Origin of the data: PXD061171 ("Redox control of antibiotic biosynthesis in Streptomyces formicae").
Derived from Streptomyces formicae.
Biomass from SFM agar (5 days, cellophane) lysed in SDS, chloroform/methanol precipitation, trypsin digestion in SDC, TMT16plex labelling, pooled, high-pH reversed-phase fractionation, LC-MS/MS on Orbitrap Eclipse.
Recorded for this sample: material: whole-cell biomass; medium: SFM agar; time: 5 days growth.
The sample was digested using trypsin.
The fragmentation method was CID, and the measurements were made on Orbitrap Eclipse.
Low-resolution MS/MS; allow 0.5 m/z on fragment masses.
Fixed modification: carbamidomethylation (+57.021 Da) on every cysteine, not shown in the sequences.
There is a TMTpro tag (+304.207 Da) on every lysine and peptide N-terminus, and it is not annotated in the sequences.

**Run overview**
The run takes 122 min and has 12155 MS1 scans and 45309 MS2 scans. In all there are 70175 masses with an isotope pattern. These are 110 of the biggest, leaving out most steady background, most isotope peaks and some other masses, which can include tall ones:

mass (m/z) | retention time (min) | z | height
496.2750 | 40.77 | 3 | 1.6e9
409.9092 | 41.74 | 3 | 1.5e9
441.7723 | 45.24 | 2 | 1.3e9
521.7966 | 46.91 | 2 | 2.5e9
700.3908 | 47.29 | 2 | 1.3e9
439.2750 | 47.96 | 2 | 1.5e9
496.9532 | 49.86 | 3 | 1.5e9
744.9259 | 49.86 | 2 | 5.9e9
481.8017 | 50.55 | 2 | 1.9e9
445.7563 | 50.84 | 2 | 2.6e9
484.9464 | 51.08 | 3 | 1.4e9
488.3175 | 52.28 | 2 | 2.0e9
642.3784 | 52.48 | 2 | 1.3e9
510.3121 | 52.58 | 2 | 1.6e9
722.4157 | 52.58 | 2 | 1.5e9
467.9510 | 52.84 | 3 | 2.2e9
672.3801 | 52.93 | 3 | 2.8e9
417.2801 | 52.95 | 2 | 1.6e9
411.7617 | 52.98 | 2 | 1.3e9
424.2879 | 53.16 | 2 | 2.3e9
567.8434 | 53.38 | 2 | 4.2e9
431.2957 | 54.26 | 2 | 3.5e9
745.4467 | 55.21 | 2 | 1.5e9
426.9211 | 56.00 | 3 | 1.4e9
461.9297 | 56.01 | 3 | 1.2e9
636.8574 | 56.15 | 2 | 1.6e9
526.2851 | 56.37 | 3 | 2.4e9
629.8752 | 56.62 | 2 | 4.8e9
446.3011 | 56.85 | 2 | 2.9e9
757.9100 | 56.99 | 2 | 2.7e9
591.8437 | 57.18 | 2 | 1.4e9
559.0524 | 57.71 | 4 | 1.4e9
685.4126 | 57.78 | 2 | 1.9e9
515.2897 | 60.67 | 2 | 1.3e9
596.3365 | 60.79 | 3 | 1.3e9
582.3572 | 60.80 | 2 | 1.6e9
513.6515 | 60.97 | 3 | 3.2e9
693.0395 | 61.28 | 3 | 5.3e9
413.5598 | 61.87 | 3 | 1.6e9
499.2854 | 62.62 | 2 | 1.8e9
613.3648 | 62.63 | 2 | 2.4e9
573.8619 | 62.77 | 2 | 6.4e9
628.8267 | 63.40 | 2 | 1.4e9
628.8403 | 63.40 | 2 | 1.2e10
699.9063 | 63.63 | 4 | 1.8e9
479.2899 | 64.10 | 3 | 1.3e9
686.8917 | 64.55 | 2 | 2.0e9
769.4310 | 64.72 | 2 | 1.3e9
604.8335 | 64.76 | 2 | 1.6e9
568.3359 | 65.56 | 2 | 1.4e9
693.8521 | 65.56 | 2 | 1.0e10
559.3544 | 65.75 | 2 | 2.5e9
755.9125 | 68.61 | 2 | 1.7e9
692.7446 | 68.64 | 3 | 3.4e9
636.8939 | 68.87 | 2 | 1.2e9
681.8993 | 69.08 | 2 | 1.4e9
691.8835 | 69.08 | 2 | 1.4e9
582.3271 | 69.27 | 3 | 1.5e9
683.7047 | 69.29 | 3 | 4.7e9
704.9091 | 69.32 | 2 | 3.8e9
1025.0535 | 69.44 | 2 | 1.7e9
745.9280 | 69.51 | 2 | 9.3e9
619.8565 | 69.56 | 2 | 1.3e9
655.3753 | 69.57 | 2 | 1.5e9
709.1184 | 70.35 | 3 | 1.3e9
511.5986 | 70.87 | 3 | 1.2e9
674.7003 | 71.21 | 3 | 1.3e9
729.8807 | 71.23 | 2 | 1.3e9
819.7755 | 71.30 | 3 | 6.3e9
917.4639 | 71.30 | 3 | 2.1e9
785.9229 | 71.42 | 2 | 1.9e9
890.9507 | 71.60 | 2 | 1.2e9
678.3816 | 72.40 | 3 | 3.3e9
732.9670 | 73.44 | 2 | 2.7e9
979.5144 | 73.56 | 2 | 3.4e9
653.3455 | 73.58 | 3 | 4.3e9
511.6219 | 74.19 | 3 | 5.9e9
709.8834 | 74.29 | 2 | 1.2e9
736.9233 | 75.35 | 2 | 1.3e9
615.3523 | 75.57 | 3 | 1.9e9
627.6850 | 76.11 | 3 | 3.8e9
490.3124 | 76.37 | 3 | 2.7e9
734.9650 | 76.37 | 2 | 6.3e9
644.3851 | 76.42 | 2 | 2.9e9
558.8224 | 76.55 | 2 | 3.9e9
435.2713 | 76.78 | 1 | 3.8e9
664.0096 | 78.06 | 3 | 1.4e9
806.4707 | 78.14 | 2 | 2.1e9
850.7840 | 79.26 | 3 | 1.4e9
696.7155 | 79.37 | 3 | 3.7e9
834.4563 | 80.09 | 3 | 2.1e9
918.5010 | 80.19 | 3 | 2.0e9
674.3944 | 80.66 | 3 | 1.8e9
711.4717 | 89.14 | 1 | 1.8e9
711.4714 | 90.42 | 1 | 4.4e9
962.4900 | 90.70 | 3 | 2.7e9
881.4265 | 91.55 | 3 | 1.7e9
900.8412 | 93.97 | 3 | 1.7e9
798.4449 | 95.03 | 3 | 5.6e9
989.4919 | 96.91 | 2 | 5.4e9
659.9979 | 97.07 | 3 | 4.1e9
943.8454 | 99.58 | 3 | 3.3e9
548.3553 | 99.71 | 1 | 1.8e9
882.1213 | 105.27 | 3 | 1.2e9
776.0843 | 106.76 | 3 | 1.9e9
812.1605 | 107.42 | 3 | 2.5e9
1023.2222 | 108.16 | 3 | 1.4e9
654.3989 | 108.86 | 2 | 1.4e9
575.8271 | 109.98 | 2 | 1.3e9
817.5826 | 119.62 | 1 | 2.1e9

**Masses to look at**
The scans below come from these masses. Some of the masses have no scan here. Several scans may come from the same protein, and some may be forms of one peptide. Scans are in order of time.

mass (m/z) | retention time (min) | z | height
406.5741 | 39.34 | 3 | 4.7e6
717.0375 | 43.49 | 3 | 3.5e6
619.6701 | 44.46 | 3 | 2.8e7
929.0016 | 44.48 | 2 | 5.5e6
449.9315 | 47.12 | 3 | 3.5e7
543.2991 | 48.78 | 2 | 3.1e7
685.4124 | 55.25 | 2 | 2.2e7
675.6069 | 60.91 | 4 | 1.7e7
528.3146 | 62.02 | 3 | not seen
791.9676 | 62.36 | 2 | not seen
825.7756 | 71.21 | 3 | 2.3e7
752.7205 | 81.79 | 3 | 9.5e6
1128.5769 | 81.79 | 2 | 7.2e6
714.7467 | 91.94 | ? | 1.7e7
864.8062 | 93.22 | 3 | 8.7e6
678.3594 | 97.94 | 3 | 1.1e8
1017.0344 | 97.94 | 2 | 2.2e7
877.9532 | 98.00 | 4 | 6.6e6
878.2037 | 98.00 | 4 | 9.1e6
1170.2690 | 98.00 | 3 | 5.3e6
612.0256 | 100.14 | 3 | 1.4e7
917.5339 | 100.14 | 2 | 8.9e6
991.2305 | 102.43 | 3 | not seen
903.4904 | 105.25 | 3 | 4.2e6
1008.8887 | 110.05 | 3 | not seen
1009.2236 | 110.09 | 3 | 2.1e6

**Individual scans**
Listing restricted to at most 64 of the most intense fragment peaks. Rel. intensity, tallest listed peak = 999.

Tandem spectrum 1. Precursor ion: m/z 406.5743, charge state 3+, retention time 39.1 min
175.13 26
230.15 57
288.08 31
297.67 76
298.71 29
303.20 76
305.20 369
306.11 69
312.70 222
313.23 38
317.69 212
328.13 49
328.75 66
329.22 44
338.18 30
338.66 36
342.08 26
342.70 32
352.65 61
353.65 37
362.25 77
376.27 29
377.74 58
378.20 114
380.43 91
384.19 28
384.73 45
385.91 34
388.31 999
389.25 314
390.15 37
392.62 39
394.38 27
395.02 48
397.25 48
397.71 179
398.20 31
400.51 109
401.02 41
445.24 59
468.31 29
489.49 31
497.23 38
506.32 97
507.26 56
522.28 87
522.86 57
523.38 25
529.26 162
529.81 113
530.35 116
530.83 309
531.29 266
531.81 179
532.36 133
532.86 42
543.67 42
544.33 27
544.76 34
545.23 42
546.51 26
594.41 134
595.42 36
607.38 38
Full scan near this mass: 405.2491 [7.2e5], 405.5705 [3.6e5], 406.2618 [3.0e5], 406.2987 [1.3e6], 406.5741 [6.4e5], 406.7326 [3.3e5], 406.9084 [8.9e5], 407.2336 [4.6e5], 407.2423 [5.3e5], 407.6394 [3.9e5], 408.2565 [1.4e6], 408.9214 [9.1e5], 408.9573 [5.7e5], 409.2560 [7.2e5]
Fragment matches: 175.13 y1, 594.41 y6, 468.31 b1, 312.70 b2^2+, 522.28 b7^2+, 595.42 y6 13C
Sequence: YRPPAPGR
Confidence: 90%
Source protein: Putative peptidase SodX for nickel-dependent superoxide dismutase (KY5_5397, A0A291QG44)

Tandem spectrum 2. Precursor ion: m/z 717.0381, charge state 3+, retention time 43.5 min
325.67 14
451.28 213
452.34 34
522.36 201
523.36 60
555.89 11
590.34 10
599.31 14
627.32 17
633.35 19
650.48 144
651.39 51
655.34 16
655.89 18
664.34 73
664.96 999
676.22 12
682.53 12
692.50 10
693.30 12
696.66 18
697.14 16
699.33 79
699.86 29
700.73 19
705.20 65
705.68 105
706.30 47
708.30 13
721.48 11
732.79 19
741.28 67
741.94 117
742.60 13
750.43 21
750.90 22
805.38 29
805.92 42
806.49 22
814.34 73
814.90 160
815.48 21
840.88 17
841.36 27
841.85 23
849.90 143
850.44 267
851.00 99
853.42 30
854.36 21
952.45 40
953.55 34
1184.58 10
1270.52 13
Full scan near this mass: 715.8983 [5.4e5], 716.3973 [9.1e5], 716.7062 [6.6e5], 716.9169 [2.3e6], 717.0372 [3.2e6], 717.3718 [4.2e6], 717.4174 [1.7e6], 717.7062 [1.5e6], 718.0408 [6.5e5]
Fragment matches: none
Sequence: none found

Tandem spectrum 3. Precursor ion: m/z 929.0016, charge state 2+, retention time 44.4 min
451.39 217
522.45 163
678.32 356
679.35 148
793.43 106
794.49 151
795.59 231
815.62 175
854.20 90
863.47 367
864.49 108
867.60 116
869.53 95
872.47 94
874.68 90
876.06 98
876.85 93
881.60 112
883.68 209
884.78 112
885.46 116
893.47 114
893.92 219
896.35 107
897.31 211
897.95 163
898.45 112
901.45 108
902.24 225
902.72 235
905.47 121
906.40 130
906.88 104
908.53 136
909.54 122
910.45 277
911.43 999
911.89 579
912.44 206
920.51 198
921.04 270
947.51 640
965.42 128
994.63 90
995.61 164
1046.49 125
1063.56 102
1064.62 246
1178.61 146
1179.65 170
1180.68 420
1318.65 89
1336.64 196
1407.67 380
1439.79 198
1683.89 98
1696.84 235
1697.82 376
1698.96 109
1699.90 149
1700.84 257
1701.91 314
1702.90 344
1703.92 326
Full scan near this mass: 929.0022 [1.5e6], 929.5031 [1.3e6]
Fragment matches: 451.39 y1, 522.45 y2, 794.49 y5, 994.63 y7, 1179.65 y9, 678.32 b4, 863.47 b6, 1063.56 b8, 1046.49 b8-NH3, 1318.65 b11-NH3, 679.35 b4 13C, 864.49 b6 13C
Sequence: NGSDNASINSAAK
Confidence: 90%
Source protein: Putative lipoprotein (KY5_5078, A0A291QF03)

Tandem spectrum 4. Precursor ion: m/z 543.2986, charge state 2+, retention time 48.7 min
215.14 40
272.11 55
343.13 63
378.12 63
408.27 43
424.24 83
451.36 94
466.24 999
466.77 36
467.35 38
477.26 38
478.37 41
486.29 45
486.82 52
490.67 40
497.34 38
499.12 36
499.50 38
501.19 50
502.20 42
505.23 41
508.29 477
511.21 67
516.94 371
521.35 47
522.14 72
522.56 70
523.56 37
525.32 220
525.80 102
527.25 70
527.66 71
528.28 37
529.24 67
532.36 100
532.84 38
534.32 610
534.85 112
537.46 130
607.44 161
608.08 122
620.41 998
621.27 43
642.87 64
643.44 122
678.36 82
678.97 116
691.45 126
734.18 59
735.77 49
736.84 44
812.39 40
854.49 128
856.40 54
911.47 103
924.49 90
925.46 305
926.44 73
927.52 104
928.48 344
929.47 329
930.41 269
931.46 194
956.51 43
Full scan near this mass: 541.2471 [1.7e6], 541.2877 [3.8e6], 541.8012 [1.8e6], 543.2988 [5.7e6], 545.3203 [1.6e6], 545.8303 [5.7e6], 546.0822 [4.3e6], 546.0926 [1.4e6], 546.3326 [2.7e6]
Fragment matches: 466.24 y4, 620.41 b3, 691.45 b4, 854.49 b5, 911.47 b6, 215.14 y2-NH3, 378.12 y3-NH3, 534.32 precursor-H2O^2+, 621.27 b3 13C
Sequence: SLDAYGR
Confidence: 95%
Source protein: Formamidopyrimidine-DNA glycosylase (mutM, A0ABY3WG21)

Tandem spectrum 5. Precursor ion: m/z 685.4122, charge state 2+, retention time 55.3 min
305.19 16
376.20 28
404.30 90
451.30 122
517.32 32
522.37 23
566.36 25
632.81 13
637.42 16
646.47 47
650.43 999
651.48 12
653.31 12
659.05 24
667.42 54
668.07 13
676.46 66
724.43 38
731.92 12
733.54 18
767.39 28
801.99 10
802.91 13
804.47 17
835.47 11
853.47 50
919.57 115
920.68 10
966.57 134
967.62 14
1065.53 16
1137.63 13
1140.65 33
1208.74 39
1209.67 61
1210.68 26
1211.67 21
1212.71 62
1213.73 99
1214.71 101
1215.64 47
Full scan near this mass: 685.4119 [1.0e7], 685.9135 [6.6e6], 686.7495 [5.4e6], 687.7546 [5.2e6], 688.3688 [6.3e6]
Fragment matches: 451.30 y1, 566.36 y2, 637.42 y3, 724.43 y4, 853.47 y5, 966.57 y6, 404.30 b1, 517.32 b2, 646.47 b3, 804.47 b5, 919.57 b6, 835.47 y5-H2O, 376.20 a1, 676.46 precursor-H2O^2+, 920.68 b6 13C, 967.62 y6 13C
Sequence: VIESADK
Confidence: 99%
Source protein: Putative ECF-sigma factor (KY5_0417c, A0A291Q1R2)

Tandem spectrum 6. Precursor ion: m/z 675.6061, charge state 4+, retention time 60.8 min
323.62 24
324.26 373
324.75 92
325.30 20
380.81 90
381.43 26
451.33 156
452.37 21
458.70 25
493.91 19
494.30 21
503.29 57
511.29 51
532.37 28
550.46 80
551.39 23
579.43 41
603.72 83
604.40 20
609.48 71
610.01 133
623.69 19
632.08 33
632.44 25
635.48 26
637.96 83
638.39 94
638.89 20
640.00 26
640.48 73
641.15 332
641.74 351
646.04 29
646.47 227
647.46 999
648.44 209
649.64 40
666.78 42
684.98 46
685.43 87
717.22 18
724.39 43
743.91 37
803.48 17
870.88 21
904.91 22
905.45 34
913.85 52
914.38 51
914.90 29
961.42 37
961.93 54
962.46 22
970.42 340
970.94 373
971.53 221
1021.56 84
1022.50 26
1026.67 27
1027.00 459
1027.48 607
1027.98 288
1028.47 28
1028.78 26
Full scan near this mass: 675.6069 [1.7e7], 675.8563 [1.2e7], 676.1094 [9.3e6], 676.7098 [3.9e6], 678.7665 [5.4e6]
Fragment matches: 451.33 y1, 550.46 y2, 647.46 y3, 324.26 y3^2+, 380.81 y4^2+, 635.48 y9^2+, 641.15 b3, 610.01 b14^3+, 970.94 b15^2+, 1027.48 b16^2+, 685.43 b16^3+, 532.37 y2-H2O, 452.37 y1 13C, 551.39 y2 13C, 648.44 y3 13C
Sequence: HQADTENCVAHN(deam)GSLIPVK
Confidence: 50%
Not ruled out: HQADTEN(deam)CVAHNGSLIPVK 15%; HQ(deam)ADTENCVAHNGSLIPVK 10%
Positional isomers that this scan does not fully resolve.
Source protein: Putative secreted protein (KY5_0950c, A0A291Q380), if the peptide is right

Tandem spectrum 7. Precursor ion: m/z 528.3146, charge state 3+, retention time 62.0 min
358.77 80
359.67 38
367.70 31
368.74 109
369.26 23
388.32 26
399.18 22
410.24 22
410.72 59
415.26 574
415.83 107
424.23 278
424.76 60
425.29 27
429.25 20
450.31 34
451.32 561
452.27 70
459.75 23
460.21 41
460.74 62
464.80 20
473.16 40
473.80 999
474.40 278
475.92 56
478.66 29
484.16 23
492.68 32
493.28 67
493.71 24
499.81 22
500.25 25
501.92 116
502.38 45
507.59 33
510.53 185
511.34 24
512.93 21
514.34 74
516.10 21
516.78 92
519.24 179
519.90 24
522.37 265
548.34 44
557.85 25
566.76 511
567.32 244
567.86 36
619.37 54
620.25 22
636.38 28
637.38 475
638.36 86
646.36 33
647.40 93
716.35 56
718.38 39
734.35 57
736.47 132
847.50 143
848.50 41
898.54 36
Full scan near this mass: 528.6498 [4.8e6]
Fragment matches: 451.32 y1, 522.37 y2, 637.38 y3, 736.47 y4, 368.74 y4^2+, 548.34 b2, 647.40 b3, 734.35 b4, 847.50 b5, 424.23 b5^2+, 473.80 b6^2+, 566.76 b8^2+, 415.26 b5-H2O^2+, 452.27 y1 13C, 638.36 y3 13C, 848.50 b5 13C
Sequence: N(deam)QVSIVDAK
Confidence: 80%
Not ruled out: NQ(deam)VSIVDAK 20%
Positional isomers that this scan does not fully resolve.
Source protein: Putative lipoprotein (KY5_5078, A0A291QF03)

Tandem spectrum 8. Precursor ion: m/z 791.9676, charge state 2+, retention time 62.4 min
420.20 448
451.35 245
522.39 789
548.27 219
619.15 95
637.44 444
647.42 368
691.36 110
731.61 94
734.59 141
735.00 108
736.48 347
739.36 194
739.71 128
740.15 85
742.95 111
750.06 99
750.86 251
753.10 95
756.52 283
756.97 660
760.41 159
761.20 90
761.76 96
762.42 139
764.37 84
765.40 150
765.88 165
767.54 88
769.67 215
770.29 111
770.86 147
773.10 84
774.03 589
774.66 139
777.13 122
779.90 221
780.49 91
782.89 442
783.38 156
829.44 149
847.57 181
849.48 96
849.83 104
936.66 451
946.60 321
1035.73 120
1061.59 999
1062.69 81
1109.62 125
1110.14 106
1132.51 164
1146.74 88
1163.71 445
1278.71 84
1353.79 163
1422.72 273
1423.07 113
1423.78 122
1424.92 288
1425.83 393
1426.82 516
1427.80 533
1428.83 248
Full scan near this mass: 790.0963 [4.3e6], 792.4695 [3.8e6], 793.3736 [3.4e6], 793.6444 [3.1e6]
Fragment matches: 451.35 y1, 522.39 y2, 637.44 y3, 736.48 y4, 849.48 y5, 936.66 y6, 1035.73 y7, 1163.71 y8, 420.20 b1, 548.27 b2, 647.42 b3, 847.57 b5, 946.60 b6, 1061.59 b7, 1132.51 b8, 1146.74 y8-NH3, 829.44 b5-H2O, 782.89 precursor-H2O^2+, 1062.69 b7 13C
Sequence: N(deam)QVSIVDAK
Confidence: 99%
Source protein: Putative lipoprotein (KY5_5078, A0A291QF03)

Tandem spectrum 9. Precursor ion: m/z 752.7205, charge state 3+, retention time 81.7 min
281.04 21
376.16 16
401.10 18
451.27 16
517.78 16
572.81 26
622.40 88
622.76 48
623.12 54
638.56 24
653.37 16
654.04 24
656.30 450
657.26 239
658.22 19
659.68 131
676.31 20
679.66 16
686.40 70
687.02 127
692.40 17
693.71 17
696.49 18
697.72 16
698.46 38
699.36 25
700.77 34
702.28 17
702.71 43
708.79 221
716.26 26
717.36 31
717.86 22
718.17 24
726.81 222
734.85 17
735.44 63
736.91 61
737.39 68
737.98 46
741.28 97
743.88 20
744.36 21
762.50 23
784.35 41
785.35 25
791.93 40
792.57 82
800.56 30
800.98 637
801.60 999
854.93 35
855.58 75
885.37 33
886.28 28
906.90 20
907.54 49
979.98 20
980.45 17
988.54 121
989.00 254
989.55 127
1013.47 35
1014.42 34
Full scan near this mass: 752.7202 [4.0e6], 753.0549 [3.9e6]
Fragment matches: 656.30 y5, 784.35 y6, 885.37 y7, 1013.47 y8, 622.40 b8^2+, 686.40 b9^2+, 736.91 b10^2+, 800.98 b11^2+, 989.00 b14^2+, 657.26 y5 13C, 785.35 y6 13C
Sequence: VRLDELNVQTQPDYFD
Confidence: 90%
Source protein: Putative secreted protein (KY5_0950c, A0A291Q380)

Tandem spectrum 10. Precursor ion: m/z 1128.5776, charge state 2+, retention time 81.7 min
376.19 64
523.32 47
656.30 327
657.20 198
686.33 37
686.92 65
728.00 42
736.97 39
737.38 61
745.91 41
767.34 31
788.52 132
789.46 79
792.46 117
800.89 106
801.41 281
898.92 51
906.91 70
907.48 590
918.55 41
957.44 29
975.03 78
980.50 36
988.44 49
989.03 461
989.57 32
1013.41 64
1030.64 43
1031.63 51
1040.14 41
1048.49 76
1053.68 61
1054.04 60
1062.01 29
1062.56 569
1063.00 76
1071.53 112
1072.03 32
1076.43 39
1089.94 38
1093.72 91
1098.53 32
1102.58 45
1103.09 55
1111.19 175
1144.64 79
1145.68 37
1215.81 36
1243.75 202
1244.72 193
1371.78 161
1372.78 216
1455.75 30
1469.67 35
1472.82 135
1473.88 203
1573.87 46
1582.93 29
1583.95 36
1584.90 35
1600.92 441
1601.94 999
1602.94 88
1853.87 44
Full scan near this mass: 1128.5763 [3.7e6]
The same neutral mass as scan 9, at another charge and at about the same time. The peaks in common include scan 9's b10^2+, b11^2+, y5 and y8.
Fragment matches: 656.30 y5, 1013.41 y8, 788.52 b4, 1030.64 b6, 1144.64 b7, 1243.75 b8, 1371.78 b9, 1472.82 b10, 736.97 b10^2+, 1600.92 b11, 801.41 b11^2+, 907.48 b13^2+, 767.34 y6-NH3, 1455.75 b10-NH3, 1582.93 b11-H2O, 1583.95 b11-NH3, 376.19 a1, 1215.81 a8, 789.46 b4 13C, 1145.68 b7 13C, 1244.72 b8 13C, 1584.90 b11-NH3 13C
Sequence: VRLDELNVQTQPDYFD
Confidence: 99%
Source protein: Putative secreted protein (KY5_0950c, A0A291Q380)

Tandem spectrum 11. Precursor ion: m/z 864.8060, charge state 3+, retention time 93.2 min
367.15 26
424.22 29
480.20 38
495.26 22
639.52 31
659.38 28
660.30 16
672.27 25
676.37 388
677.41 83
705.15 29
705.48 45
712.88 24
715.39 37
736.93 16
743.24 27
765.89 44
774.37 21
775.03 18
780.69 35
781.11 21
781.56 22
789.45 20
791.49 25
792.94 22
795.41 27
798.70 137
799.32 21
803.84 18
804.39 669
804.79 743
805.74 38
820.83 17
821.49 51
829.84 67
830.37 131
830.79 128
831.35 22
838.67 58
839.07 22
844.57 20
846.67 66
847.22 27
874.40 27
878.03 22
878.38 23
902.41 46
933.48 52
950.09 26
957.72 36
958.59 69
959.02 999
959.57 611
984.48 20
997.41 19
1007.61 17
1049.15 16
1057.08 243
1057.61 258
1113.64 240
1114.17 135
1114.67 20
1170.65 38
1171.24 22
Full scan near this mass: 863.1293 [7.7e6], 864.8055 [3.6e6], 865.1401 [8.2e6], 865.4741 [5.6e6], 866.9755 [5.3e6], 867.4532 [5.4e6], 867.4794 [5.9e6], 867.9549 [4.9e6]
Fragment matches: 367.15 y3, 480.20 y4, 676.37 y6, 789.45 y7, 933.48 y9, 798.70 y12^2+, 830.37 b9^2+, 959.02 b12^2+, 1057.08 b14^2+, 1113.64 b15^2+, 1170.65 b16^2+, 659.38 y6-NH3, 424.22 a1, 677.41 y6 13C
Sequence: FDITTDKTESGLPVLNAY
Confidence: 99%
Source protein: Aminopeptidase N (KY5_7107c, A0A291QL00)

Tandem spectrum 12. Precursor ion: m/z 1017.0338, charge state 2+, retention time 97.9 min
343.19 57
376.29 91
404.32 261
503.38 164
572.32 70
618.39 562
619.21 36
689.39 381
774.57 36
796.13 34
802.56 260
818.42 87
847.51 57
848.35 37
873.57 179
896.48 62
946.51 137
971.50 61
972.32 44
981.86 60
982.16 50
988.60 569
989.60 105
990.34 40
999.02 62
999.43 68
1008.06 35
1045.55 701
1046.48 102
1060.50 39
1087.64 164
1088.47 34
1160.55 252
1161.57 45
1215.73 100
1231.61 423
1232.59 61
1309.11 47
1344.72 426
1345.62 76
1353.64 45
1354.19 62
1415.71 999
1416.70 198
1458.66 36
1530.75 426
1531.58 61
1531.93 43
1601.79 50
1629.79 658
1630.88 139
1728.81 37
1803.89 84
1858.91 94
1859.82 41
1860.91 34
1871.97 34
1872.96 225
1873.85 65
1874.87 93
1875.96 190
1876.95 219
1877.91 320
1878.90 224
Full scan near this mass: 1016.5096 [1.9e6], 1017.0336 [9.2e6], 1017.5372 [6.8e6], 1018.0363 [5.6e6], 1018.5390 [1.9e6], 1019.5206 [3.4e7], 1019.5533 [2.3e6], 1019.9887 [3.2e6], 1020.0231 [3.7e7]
Fragment matches: 689.39 y5, 818.42 y6, 946.51 y7, 1045.55 y8, 1160.55 y9, 1231.61 y10, 1344.72 y11, 1415.71 y12, 1530.75 y13, 1629.79 y14, 404.32 b1, 618.39 b3, 802.56 b5, 873.57 b6, 988.60 b7, 1087.64 b8, 1215.73 b9, 1601.79 b12, 1858.91 b14, 376.29 a1, 774.57 a5, 503.38 b2 or y4, 1008.06 precursor-H2O^2+, 619.21 b3 13C, 989.60 b7 13C, 1046.48 y8 13C, 1088.47 b8 13C, 1161.57 y9 13C, 1232.59 y10 13C, 1345.62 y11 13C, 1416.70 y12 13C, 1531.58 y13 13C, 1630.88 y14 13C, 1859.82 b14 13C
Sequence: VVDALADVQEWAQER
Confidence: 99%
Source protein: Probable succinyl-diaminopimelate desuccinylase (KY5_0940c, A0A291Q371)

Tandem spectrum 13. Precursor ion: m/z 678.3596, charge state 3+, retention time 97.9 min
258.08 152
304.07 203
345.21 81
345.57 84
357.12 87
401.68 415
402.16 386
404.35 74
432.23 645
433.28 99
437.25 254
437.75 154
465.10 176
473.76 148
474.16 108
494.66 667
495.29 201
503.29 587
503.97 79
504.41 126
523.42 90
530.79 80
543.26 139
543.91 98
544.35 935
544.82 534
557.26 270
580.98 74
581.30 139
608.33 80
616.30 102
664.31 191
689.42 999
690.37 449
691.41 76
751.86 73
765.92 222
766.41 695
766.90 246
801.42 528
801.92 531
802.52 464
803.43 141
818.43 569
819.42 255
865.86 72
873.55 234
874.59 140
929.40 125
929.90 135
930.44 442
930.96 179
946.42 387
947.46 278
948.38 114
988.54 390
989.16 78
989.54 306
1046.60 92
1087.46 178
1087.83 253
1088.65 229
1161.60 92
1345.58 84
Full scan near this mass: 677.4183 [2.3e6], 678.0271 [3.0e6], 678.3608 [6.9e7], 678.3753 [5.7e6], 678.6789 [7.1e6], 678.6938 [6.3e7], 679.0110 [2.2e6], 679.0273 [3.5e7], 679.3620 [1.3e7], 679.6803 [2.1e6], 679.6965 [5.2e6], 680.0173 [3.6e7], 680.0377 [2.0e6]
Same neutral mass as scan 12, in a different charge state and at about the same time. Recurring here: scan 12's b1, b6, b7, y6 and y7.
Fragment matches: 304.07 y2, 432.23 y3, 503.29 y4, 818.43 y6, 946.42 y7, 473.76 y7^2+, 523.42 y8^2+, 580.98 y9^2+, 616.30 y10^2+, 404.35 b1, 873.55 b6, 437.25 b6^2+, 988.54 b7, 494.66 b7^2+, 544.35 b8^2+, 608.33 b9^2+, 801.92 b12^2+, 865.86 b13^2+, 930.44 b14^2+, 929.40 y7-NH3, 345.21 y5^2+ or b4^2+, 689.42 b4 or y5, 765.92 y13^2+ or b11^2+, 433.28 y3 13C, 819.42 y6 13C, 874.59 b6 13C, 947.46 y7 13C
Sequence: VVDALADVQEWAQER
Confidence: 99%
Source protein: Probable succinyl-diaminopimelate desuccinylase (KY5_0940c, A0A291Q371)

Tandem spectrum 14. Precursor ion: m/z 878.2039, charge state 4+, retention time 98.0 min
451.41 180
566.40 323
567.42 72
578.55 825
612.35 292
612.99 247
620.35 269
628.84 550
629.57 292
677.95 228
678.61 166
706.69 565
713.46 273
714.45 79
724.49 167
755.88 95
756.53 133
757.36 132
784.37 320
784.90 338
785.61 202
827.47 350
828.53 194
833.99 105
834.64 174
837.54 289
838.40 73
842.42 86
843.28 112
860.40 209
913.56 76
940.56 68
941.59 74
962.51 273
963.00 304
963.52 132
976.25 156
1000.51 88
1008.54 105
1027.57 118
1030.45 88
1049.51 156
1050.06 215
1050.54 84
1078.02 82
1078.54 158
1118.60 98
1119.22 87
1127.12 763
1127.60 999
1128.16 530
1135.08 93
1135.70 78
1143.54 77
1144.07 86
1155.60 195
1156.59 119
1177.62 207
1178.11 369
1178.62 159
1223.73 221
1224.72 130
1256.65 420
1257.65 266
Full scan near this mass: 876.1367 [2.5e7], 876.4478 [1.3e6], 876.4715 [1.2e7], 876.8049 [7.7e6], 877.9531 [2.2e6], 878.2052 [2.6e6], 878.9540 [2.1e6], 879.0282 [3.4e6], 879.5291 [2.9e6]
Fragment matches: 451.41 y1, 566.40 y2, 713.46 y3, 827.47 y4, 940.56 y5, 1027.57 y6, 1223.73 y8, 612.35 y8^2+, 706.69 y10^2+, 784.37 y12^2+, 833.99 y13^2+, 1127.12 y19^2+, 1177.62 y20^2+, 724.49 b4, 837.54 b5, 1008.54 b7, 1155.60 b8, 1256.65 b9, 628.84 b9^2+, 1049.51 b18^2+, 1078.02 b19^2+, 1143.54 b20^2+, 962.51 b16-H2O^2+, 567.42 y2 13C, 714.45 y3 13C, 828.53 y4 13C, 838.40 b5 13C, 1156.59 b8 13C, 1224.72 y8 13C, 1257.65 b9 13C
Sequence: ANSFIGNFTPEDGSTVGVGMPVSINFDK isolated at M+1
Confidence: 99%
Source protein: Putative lipoprotein (KY5_5078, A0A291QF03)

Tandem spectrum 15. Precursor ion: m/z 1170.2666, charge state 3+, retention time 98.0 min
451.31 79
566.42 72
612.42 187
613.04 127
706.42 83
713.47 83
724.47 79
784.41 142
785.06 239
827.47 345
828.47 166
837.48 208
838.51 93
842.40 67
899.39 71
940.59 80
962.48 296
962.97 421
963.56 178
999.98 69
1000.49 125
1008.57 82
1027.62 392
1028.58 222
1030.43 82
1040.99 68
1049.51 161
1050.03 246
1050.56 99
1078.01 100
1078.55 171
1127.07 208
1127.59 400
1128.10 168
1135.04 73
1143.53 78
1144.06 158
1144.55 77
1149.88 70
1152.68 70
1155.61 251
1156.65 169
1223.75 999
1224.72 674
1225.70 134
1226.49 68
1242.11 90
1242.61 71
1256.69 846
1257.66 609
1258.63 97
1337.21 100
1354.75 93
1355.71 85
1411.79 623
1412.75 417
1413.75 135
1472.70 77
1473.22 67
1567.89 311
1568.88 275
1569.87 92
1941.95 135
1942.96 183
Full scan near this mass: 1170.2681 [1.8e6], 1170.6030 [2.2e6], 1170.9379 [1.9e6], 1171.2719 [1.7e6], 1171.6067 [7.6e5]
Fragment matches: 451.31 y1, 566.42 y2, 713.47 y3, 827.47 y4, 940.59 y5, 1027.62 y6, 1223.75 y8, 612.42 y8^2+, 1354.75 y9, 1411.79 y10, 1567.89 y12, 784.41 y12^2+, 1127.07 y19^2+, 724.47 b4, 837.48 b5, 1008.57 b7, 1155.61 b8, 1256.69 b9, 1941.95 b16, 1000.49 b17^2+, 1049.51 b18^2+, 1078.01 b19^2+, 1143.53 b20^2+, 1472.70 b26^2+, 962.97 b16-H2O^2+, 706.42 b4-H2O or y10^2+, 1242.11 b22^2+ or y21-H2O^2+, 828.47 y4 13C, 838.51 b5 13C, 1028.58 y6 13C, 1156.65 b8 13C, 1224.72 y8 13C, 1257.66 b9 13C, 1355.71 y9 13C, 1412.75 y10 13C, 1568.88 y12 13C, 1942.96 b16 13C
Sequence: ANSFIGNFTPEDGSTVGVGMPVSINFDK
Confidence: 99%
Source protein: Putative lipoprotein (KY5_5078, A0A291QF03)

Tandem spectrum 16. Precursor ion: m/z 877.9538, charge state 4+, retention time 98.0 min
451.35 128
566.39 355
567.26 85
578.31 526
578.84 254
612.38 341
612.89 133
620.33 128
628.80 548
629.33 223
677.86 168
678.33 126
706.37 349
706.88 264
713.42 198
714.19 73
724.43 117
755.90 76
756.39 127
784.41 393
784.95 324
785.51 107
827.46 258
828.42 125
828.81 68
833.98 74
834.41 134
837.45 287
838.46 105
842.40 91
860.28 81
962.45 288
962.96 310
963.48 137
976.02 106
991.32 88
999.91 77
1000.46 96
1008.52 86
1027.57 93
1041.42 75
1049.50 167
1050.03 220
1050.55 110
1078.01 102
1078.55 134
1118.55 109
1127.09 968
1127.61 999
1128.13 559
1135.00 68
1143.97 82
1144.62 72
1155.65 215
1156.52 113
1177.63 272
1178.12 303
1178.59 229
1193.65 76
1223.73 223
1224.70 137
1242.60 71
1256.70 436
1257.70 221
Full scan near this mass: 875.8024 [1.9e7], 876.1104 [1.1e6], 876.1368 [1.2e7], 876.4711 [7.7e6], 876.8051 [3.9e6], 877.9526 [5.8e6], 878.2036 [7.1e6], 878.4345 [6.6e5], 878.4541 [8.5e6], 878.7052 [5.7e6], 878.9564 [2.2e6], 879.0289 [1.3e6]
The same neutral mass as scan 15, at another charge and at about the same time. Recurring here: that scan's y2, y3, y4, y6, y8, y8^2+, y12^2+ and y19^2+.
Fragment matches: 451.35 y1, 566.39 y2, 713.42 y3, 827.46 y4, 1027.57 y6, 1223.73 y8, 612.38 y8^2+, 755.90 y11^2+, 784.41 y12^2+, 833.98 y13^2+, 1127.09 y19^2+, 1177.63 y20^2+, 724.43 b4, 837.45 b5, 1008.52 b7, 1155.65 b8, 578.31 b8^2+, 1256.70 b9, 999.91 b17^2+, 1049.50 b18^2+, 1078.01 b19^2+, 677.86 y9^2+ or b10^2+, 706.37 b4-H2O or y10^2+, 567.26 y2 13C, 828.42 y4 13C, 838.46 b5 13C, 1156.52 b8 13C, 1224.70 y8 13C, 1257.70 b9 13C
Sequence: ANSFIGNFTPEDGSTVGVGMPVSINFDK
Confidence: 99%
Source protein: Putative lipoprotein (KY5_5078, A0A291QF03)

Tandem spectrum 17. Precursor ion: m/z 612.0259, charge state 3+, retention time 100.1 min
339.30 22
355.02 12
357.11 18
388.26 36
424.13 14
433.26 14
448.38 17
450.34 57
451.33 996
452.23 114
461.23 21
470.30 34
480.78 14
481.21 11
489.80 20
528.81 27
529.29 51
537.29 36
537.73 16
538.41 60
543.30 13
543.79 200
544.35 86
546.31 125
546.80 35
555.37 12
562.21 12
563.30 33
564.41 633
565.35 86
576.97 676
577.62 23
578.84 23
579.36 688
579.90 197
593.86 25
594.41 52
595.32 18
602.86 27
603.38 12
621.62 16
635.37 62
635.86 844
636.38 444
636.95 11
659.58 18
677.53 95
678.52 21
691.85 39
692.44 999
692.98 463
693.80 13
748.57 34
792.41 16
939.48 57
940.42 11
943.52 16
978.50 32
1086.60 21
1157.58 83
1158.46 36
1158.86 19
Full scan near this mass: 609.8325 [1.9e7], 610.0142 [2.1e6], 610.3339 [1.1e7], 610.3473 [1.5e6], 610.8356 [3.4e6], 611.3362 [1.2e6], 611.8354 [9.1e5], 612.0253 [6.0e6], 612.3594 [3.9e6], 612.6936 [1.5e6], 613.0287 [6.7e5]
Fragment matches: 451.33 y1, 564.41 y2, 677.53 y3, 339.30 y3^2+, 748.57 y4, 792.41 b5, 939.48 b6, 470.30 b6^2+, 1086.60 b7, 543.79 b7^2+, 1157.58 b8, 579.36 b8^2+, 635.86 b9^2+, 692.44 b10^2+, 546.31 y2-H2O, 452.23 y1 13C, 565.35 y2 13C, 940.42 b6 13C, 1158.46 b8 13C
Sequence: VGDDTFFAILK
Confidence: 99%
Source protein: Aminopeptidase N (KY5_7107c, A0A291QL00)

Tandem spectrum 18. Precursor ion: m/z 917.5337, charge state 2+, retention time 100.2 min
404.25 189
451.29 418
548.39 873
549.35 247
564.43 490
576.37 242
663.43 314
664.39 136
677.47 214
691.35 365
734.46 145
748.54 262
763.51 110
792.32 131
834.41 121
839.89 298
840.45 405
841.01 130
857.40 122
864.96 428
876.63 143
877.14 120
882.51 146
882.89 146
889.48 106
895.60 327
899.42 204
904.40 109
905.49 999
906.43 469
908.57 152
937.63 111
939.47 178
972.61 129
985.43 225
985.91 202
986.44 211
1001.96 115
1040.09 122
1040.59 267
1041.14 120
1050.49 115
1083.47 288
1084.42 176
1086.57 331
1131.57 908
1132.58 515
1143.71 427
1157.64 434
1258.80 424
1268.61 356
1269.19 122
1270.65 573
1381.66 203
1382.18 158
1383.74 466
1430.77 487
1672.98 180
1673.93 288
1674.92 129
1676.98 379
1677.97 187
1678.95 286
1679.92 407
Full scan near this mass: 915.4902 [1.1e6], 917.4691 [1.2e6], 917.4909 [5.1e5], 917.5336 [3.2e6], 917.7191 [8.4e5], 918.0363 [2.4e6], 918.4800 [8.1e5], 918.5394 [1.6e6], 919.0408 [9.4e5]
Same neutral mass as scan 17, in a different charge state and at about the same time. The peaks in common include scan 17's b5, b6, b7, b8, y1, y2, y3 and y4.
Fragment matches: 451.29 y1, 564.43 y2, 677.47 y3, 748.54 y4, 895.60 y5, 1143.71 y7, 1258.80 y8, 1430.77 y10, 404.25 b1, 576.37 b3, 691.35 b4, 792.32 b5, 939.47 b6, 1086.57 b7, 1157.64 b8, 1270.65 b9, 1383.74 b10, 548.39 a3, 908.57 precursor-H2O^2+
Sequence: VGDDTFFAILK
Confidence: 99%
Source protein: Aminopeptidase N (KY5_7107c, A0A291QL00)

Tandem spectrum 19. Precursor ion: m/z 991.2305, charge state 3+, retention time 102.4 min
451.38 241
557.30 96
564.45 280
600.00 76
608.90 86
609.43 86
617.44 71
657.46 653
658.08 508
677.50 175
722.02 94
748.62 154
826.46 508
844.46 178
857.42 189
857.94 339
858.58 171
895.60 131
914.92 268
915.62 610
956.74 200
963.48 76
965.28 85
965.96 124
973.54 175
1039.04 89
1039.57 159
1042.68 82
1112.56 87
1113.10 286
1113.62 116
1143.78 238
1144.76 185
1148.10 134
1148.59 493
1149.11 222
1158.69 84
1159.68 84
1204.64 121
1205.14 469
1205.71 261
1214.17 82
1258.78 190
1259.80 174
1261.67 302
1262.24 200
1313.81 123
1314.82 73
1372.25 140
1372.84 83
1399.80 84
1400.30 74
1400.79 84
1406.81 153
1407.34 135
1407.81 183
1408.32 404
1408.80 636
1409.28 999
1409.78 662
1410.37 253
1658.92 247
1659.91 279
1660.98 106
Compared with scan 17, the neutral mass is about 1137.61 Da heavier. Recurring here: scan 17's y1, y2, y3 and y4. Moved by the same mass, divided by the ion's charge: that scan's b6^2+ to 1039.04 (b17^2+ here), b8^2+ to 1148.59 (b19^2+ here), b9^2+ to 1205.14 (b20^2+ here), b10^2+ to 1261.67 (b21^2+ here).
Fragment matches: 451.38 y1, 564.45 y2, 677.50 y3, 748.62 y4, 895.60 y5, 1143.78 y7, 1258.78 y8, 1658.92 y12, 617.44 b4, 600.00 b9^2+, 1313.81 b10, 657.46 b10^2+, 722.02 b11^2+, 857.94 b14^2+, 914.92 b15^2+, 1039.04 b17^2+, 1148.59 b19^2+, 1205.14 b20^2+, 1261.67 b21^2+, 956.74 b16-H2O^2+ or y14-H2O^2+, 965.96 y14^2+ or b16^2+, 1042.68 y6 or b8, 1112.56 b18^2+ or y17-H2O^2+, 1144.76 y7 13C, 1259.80 y8 13C, 1314.82 b10 13C, 1659.91 y12 13C
Sequence: GALALQALRN(deam)EVGDDTFFAILK
Confidence: 98%
Source protein: Aminopeptidase N (KY5_7107c, A0A291QL00)

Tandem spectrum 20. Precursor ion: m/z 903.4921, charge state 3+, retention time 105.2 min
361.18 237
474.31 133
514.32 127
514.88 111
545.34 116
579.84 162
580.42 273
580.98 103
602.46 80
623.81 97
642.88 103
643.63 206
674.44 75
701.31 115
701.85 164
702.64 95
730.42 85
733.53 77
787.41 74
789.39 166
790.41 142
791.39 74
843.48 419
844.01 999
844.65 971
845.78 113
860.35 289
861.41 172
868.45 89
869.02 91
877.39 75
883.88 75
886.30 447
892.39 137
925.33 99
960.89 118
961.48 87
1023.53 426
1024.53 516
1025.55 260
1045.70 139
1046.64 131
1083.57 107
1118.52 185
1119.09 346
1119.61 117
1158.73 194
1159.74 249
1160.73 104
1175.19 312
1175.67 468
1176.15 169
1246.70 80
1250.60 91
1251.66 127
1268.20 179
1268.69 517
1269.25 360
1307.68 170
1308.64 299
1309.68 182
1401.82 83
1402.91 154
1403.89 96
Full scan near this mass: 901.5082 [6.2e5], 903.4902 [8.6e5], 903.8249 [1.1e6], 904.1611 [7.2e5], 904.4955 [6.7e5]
Fragment matches: 361.18 y2, 474.31 y3, 545.34 y4, 674.44 y5, 789.39 y6, 860.35 y7, 1023.53 y8, 1250.60 y10, 1307.68 y11, 602.46 b3, 1045.70 b7, 1158.73 b8, 1401.82 b11, 701.31 b11^2+, 730.42 b12^2+, 787.41 b13^2+, 843.48 b14^2+, 925.33 b15^2+, 960.89 b16^2+, 1118.52 y9-H2O or b19^2+, 861.41 y7 13C
Sequence: ALLDQSLISGVGNIYADEALWR
Confidence: 99%
Source protein: Formamidopyrimidine-DNA glycosylase (mutM, A0ABY3WG21)

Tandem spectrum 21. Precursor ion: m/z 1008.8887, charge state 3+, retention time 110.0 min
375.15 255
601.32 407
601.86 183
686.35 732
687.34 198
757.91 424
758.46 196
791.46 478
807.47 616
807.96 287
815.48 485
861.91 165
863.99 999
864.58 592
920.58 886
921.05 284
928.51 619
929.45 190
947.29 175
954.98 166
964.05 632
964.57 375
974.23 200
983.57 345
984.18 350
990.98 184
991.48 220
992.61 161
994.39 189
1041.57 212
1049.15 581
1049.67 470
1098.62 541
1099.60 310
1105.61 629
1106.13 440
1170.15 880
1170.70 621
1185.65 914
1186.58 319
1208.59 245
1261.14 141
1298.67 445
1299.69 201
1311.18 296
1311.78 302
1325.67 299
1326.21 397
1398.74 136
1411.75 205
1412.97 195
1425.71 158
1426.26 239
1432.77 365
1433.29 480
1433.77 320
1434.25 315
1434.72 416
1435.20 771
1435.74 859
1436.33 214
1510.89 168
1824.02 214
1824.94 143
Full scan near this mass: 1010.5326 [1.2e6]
Fragment matches: 375.15 y3, 686.35 y6, 815.48 y7, 928.51 y8, 1041.57 y9, 1098.62 y10, 1185.65 y11, 1298.67 y12, 1411.75 y13, 1510.89 y14, 1824.02 y17, 1261.14 y24^2+, 1311.18 y25^2+, 601.32 b9^2+, 757.91 b12^2+, 807.47 b13^2+, 863.99 b14^2+, 920.58 b15^2+, 964.05 b16^2+, 1049.15 b18^2+, 1105.61 b19^2+, 1170.15 b20^2+, 1326.21 b23^2+, 1426.26 b25^2+, 954.98 b16-H2O^2+, 983.57 b17-H2O^2+, 687.34 y6 13C, 929.45 y8 13C, 1099.60 y10 13C, 1186.58 y11 13C, 1299.69 y12 13C, 1824.94 y17 13C
Sequence: VTPGSRPSDLAEVLLSGLLEPVDAER
Confidence: 99%
Source protein: Tetratricopeptide repeat protein (KY5_6892, A0A291QJB9)

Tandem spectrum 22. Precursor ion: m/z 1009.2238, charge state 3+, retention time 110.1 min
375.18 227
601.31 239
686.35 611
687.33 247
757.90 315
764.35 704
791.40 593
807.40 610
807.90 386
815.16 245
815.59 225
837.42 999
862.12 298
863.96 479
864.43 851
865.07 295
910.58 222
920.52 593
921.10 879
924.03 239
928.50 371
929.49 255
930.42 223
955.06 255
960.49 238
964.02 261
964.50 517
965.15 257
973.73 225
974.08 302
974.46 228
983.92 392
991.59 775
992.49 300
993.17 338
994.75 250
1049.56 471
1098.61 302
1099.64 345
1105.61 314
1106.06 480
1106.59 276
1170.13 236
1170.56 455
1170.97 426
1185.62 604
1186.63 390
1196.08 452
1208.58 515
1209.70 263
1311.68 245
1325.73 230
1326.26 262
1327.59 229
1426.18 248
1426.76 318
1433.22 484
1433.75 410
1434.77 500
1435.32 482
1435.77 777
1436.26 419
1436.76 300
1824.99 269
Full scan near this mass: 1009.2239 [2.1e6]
Fragment matches: 375.18 y3, 686.35 y6, 815.16 y7, 928.50 y8, 1098.61 y10, 1185.62 y11, 1311.68 y25^2+, 601.31 b9^2+, 757.90 b12^2+, 807.40 b13^2+, 864.43 b14^2+, 920.52 b15^2+, 964.50 b16^2+, 1049.56 b18^2+, 1106.06 b19^2+, 1170.56 b20^2+, 1325.73 b23^2+, 1426.18 b25^2+, 910.58 y8-H2O, 955.06 b16-H2O^2+, 687.33 y6 13C, 929.49 y8 13C, 1186.63 y11 13C
Sequence: VTPGSRPSDLAEVLLSGLLEPVDAER isolated at M+1
Confidence: 99%
Source protein: Tetratricopeptide repeat protein (KY5_6892, A0A291QJB9)

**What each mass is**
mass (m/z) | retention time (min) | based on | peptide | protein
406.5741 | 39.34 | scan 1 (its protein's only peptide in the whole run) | YRPPAPGR | Putative peptidase SodX for nickel-dependent superoxide dismutase (A0A291QG44) (rests on one peptide)
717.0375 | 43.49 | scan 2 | unknown | -
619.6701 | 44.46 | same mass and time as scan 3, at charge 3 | NGSDNASINSAAK | Putative lipoprotein (A0A291QF03)
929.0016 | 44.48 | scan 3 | NGSDNASINSAAK | Putative lipoprotein (A0A291QF03)
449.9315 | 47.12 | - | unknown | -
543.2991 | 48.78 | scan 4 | SLDAYGR | mutM
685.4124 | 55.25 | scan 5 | VIESADK | Putative ECF-sigma factor (A0A291Q1R2)
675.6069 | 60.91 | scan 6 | HQADTENCVAHN(deam)GSLIPVK (uncertain) | Putative secreted protein (A0A291Q380), if the peptide is right
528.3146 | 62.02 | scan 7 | N(deam)QVSIVDAK (site uncertain) | Putative lipoprotein (A0A291QF03)
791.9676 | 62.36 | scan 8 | N(deam)QVSIVDAK | Putative lipoprotein (A0A291QF03)
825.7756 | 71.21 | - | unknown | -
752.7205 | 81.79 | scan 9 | VRLDELNVQTQPDYFD | Putative secreted protein (A0A291Q380)
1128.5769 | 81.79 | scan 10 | VRLDELNVQTQPDYFD | Putative secreted protein (A0A291Q380)
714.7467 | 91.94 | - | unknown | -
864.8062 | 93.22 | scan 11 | FDITTDKTESGLPVLNAY | Aminopeptidase N (A0A291QL00)
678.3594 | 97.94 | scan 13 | VVDALADVQEWAQER | Probable succinyl-diaminopimelate desuccinylase (A0A291Q371)
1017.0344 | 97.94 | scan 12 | VVDALADVQEWAQER | Probable succinyl-diaminopimelate desuccinylase (A0A291Q371)
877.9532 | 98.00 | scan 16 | ANSFIGNFTPEDGSTVGVGMPVSINFDK | Putative lipoprotein (A0A291QF03)
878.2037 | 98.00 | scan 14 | ANSFIGNFTPEDGSTVGVGMPVSINFDK isolated at M+1 | Putative lipoprotein (A0A291QF03)
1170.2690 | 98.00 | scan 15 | ANSFIGNFTPEDGSTVGVGMPVSINFDK | Putative lipoprotein (A0A291QF03)
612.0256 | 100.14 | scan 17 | VGDDTFFAILK | Aminopeptidase N (A0A291QL00)
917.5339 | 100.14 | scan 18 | VGDDTFFAILK | Aminopeptidase N (A0A291QL00)
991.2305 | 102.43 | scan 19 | GALALQALRN(deam)EVGDDTFFAILK | Aminopeptidase N (A0A291QL00)
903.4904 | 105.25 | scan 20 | ALLDQSLISGVGNIYADEALWR | mutM
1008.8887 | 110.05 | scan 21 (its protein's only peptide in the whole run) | VTPGSRPSDLAEVLLSGLLEPVDAER | Tetratricopeptide repeat protein (A0A291QJB9) (rests on one peptide)
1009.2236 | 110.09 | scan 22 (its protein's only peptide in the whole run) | VTPGSRPSDLAEVLLSGLLEPVDAER isolated at M+1 | Tetratricopeptide repeat protein (A0A291QJB9) (rests on one peptide)

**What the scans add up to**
- Scans 3, 7, 8, 14, 15 and 16: 3 peptides of Putative lipoprotein (KY5_5078, A0A291QF03). These scans cover residues 67-79, 149-176 and 252-260 of its 418 residues.
- Scans 4 and 20: 2 peptides of Formamidopyrimidine-DNA glycosylase (mutM, A0ABY3WG21). These scans cover residues 167-188 and 244-250 of its 287 residues.
- Scans 11, 17, 18 and 19: 3 peptides of Aminopeptidase N (KY5_7107c, A0A291QL00). These scans cover residues 226-243 and 398-419 of its 505 residues.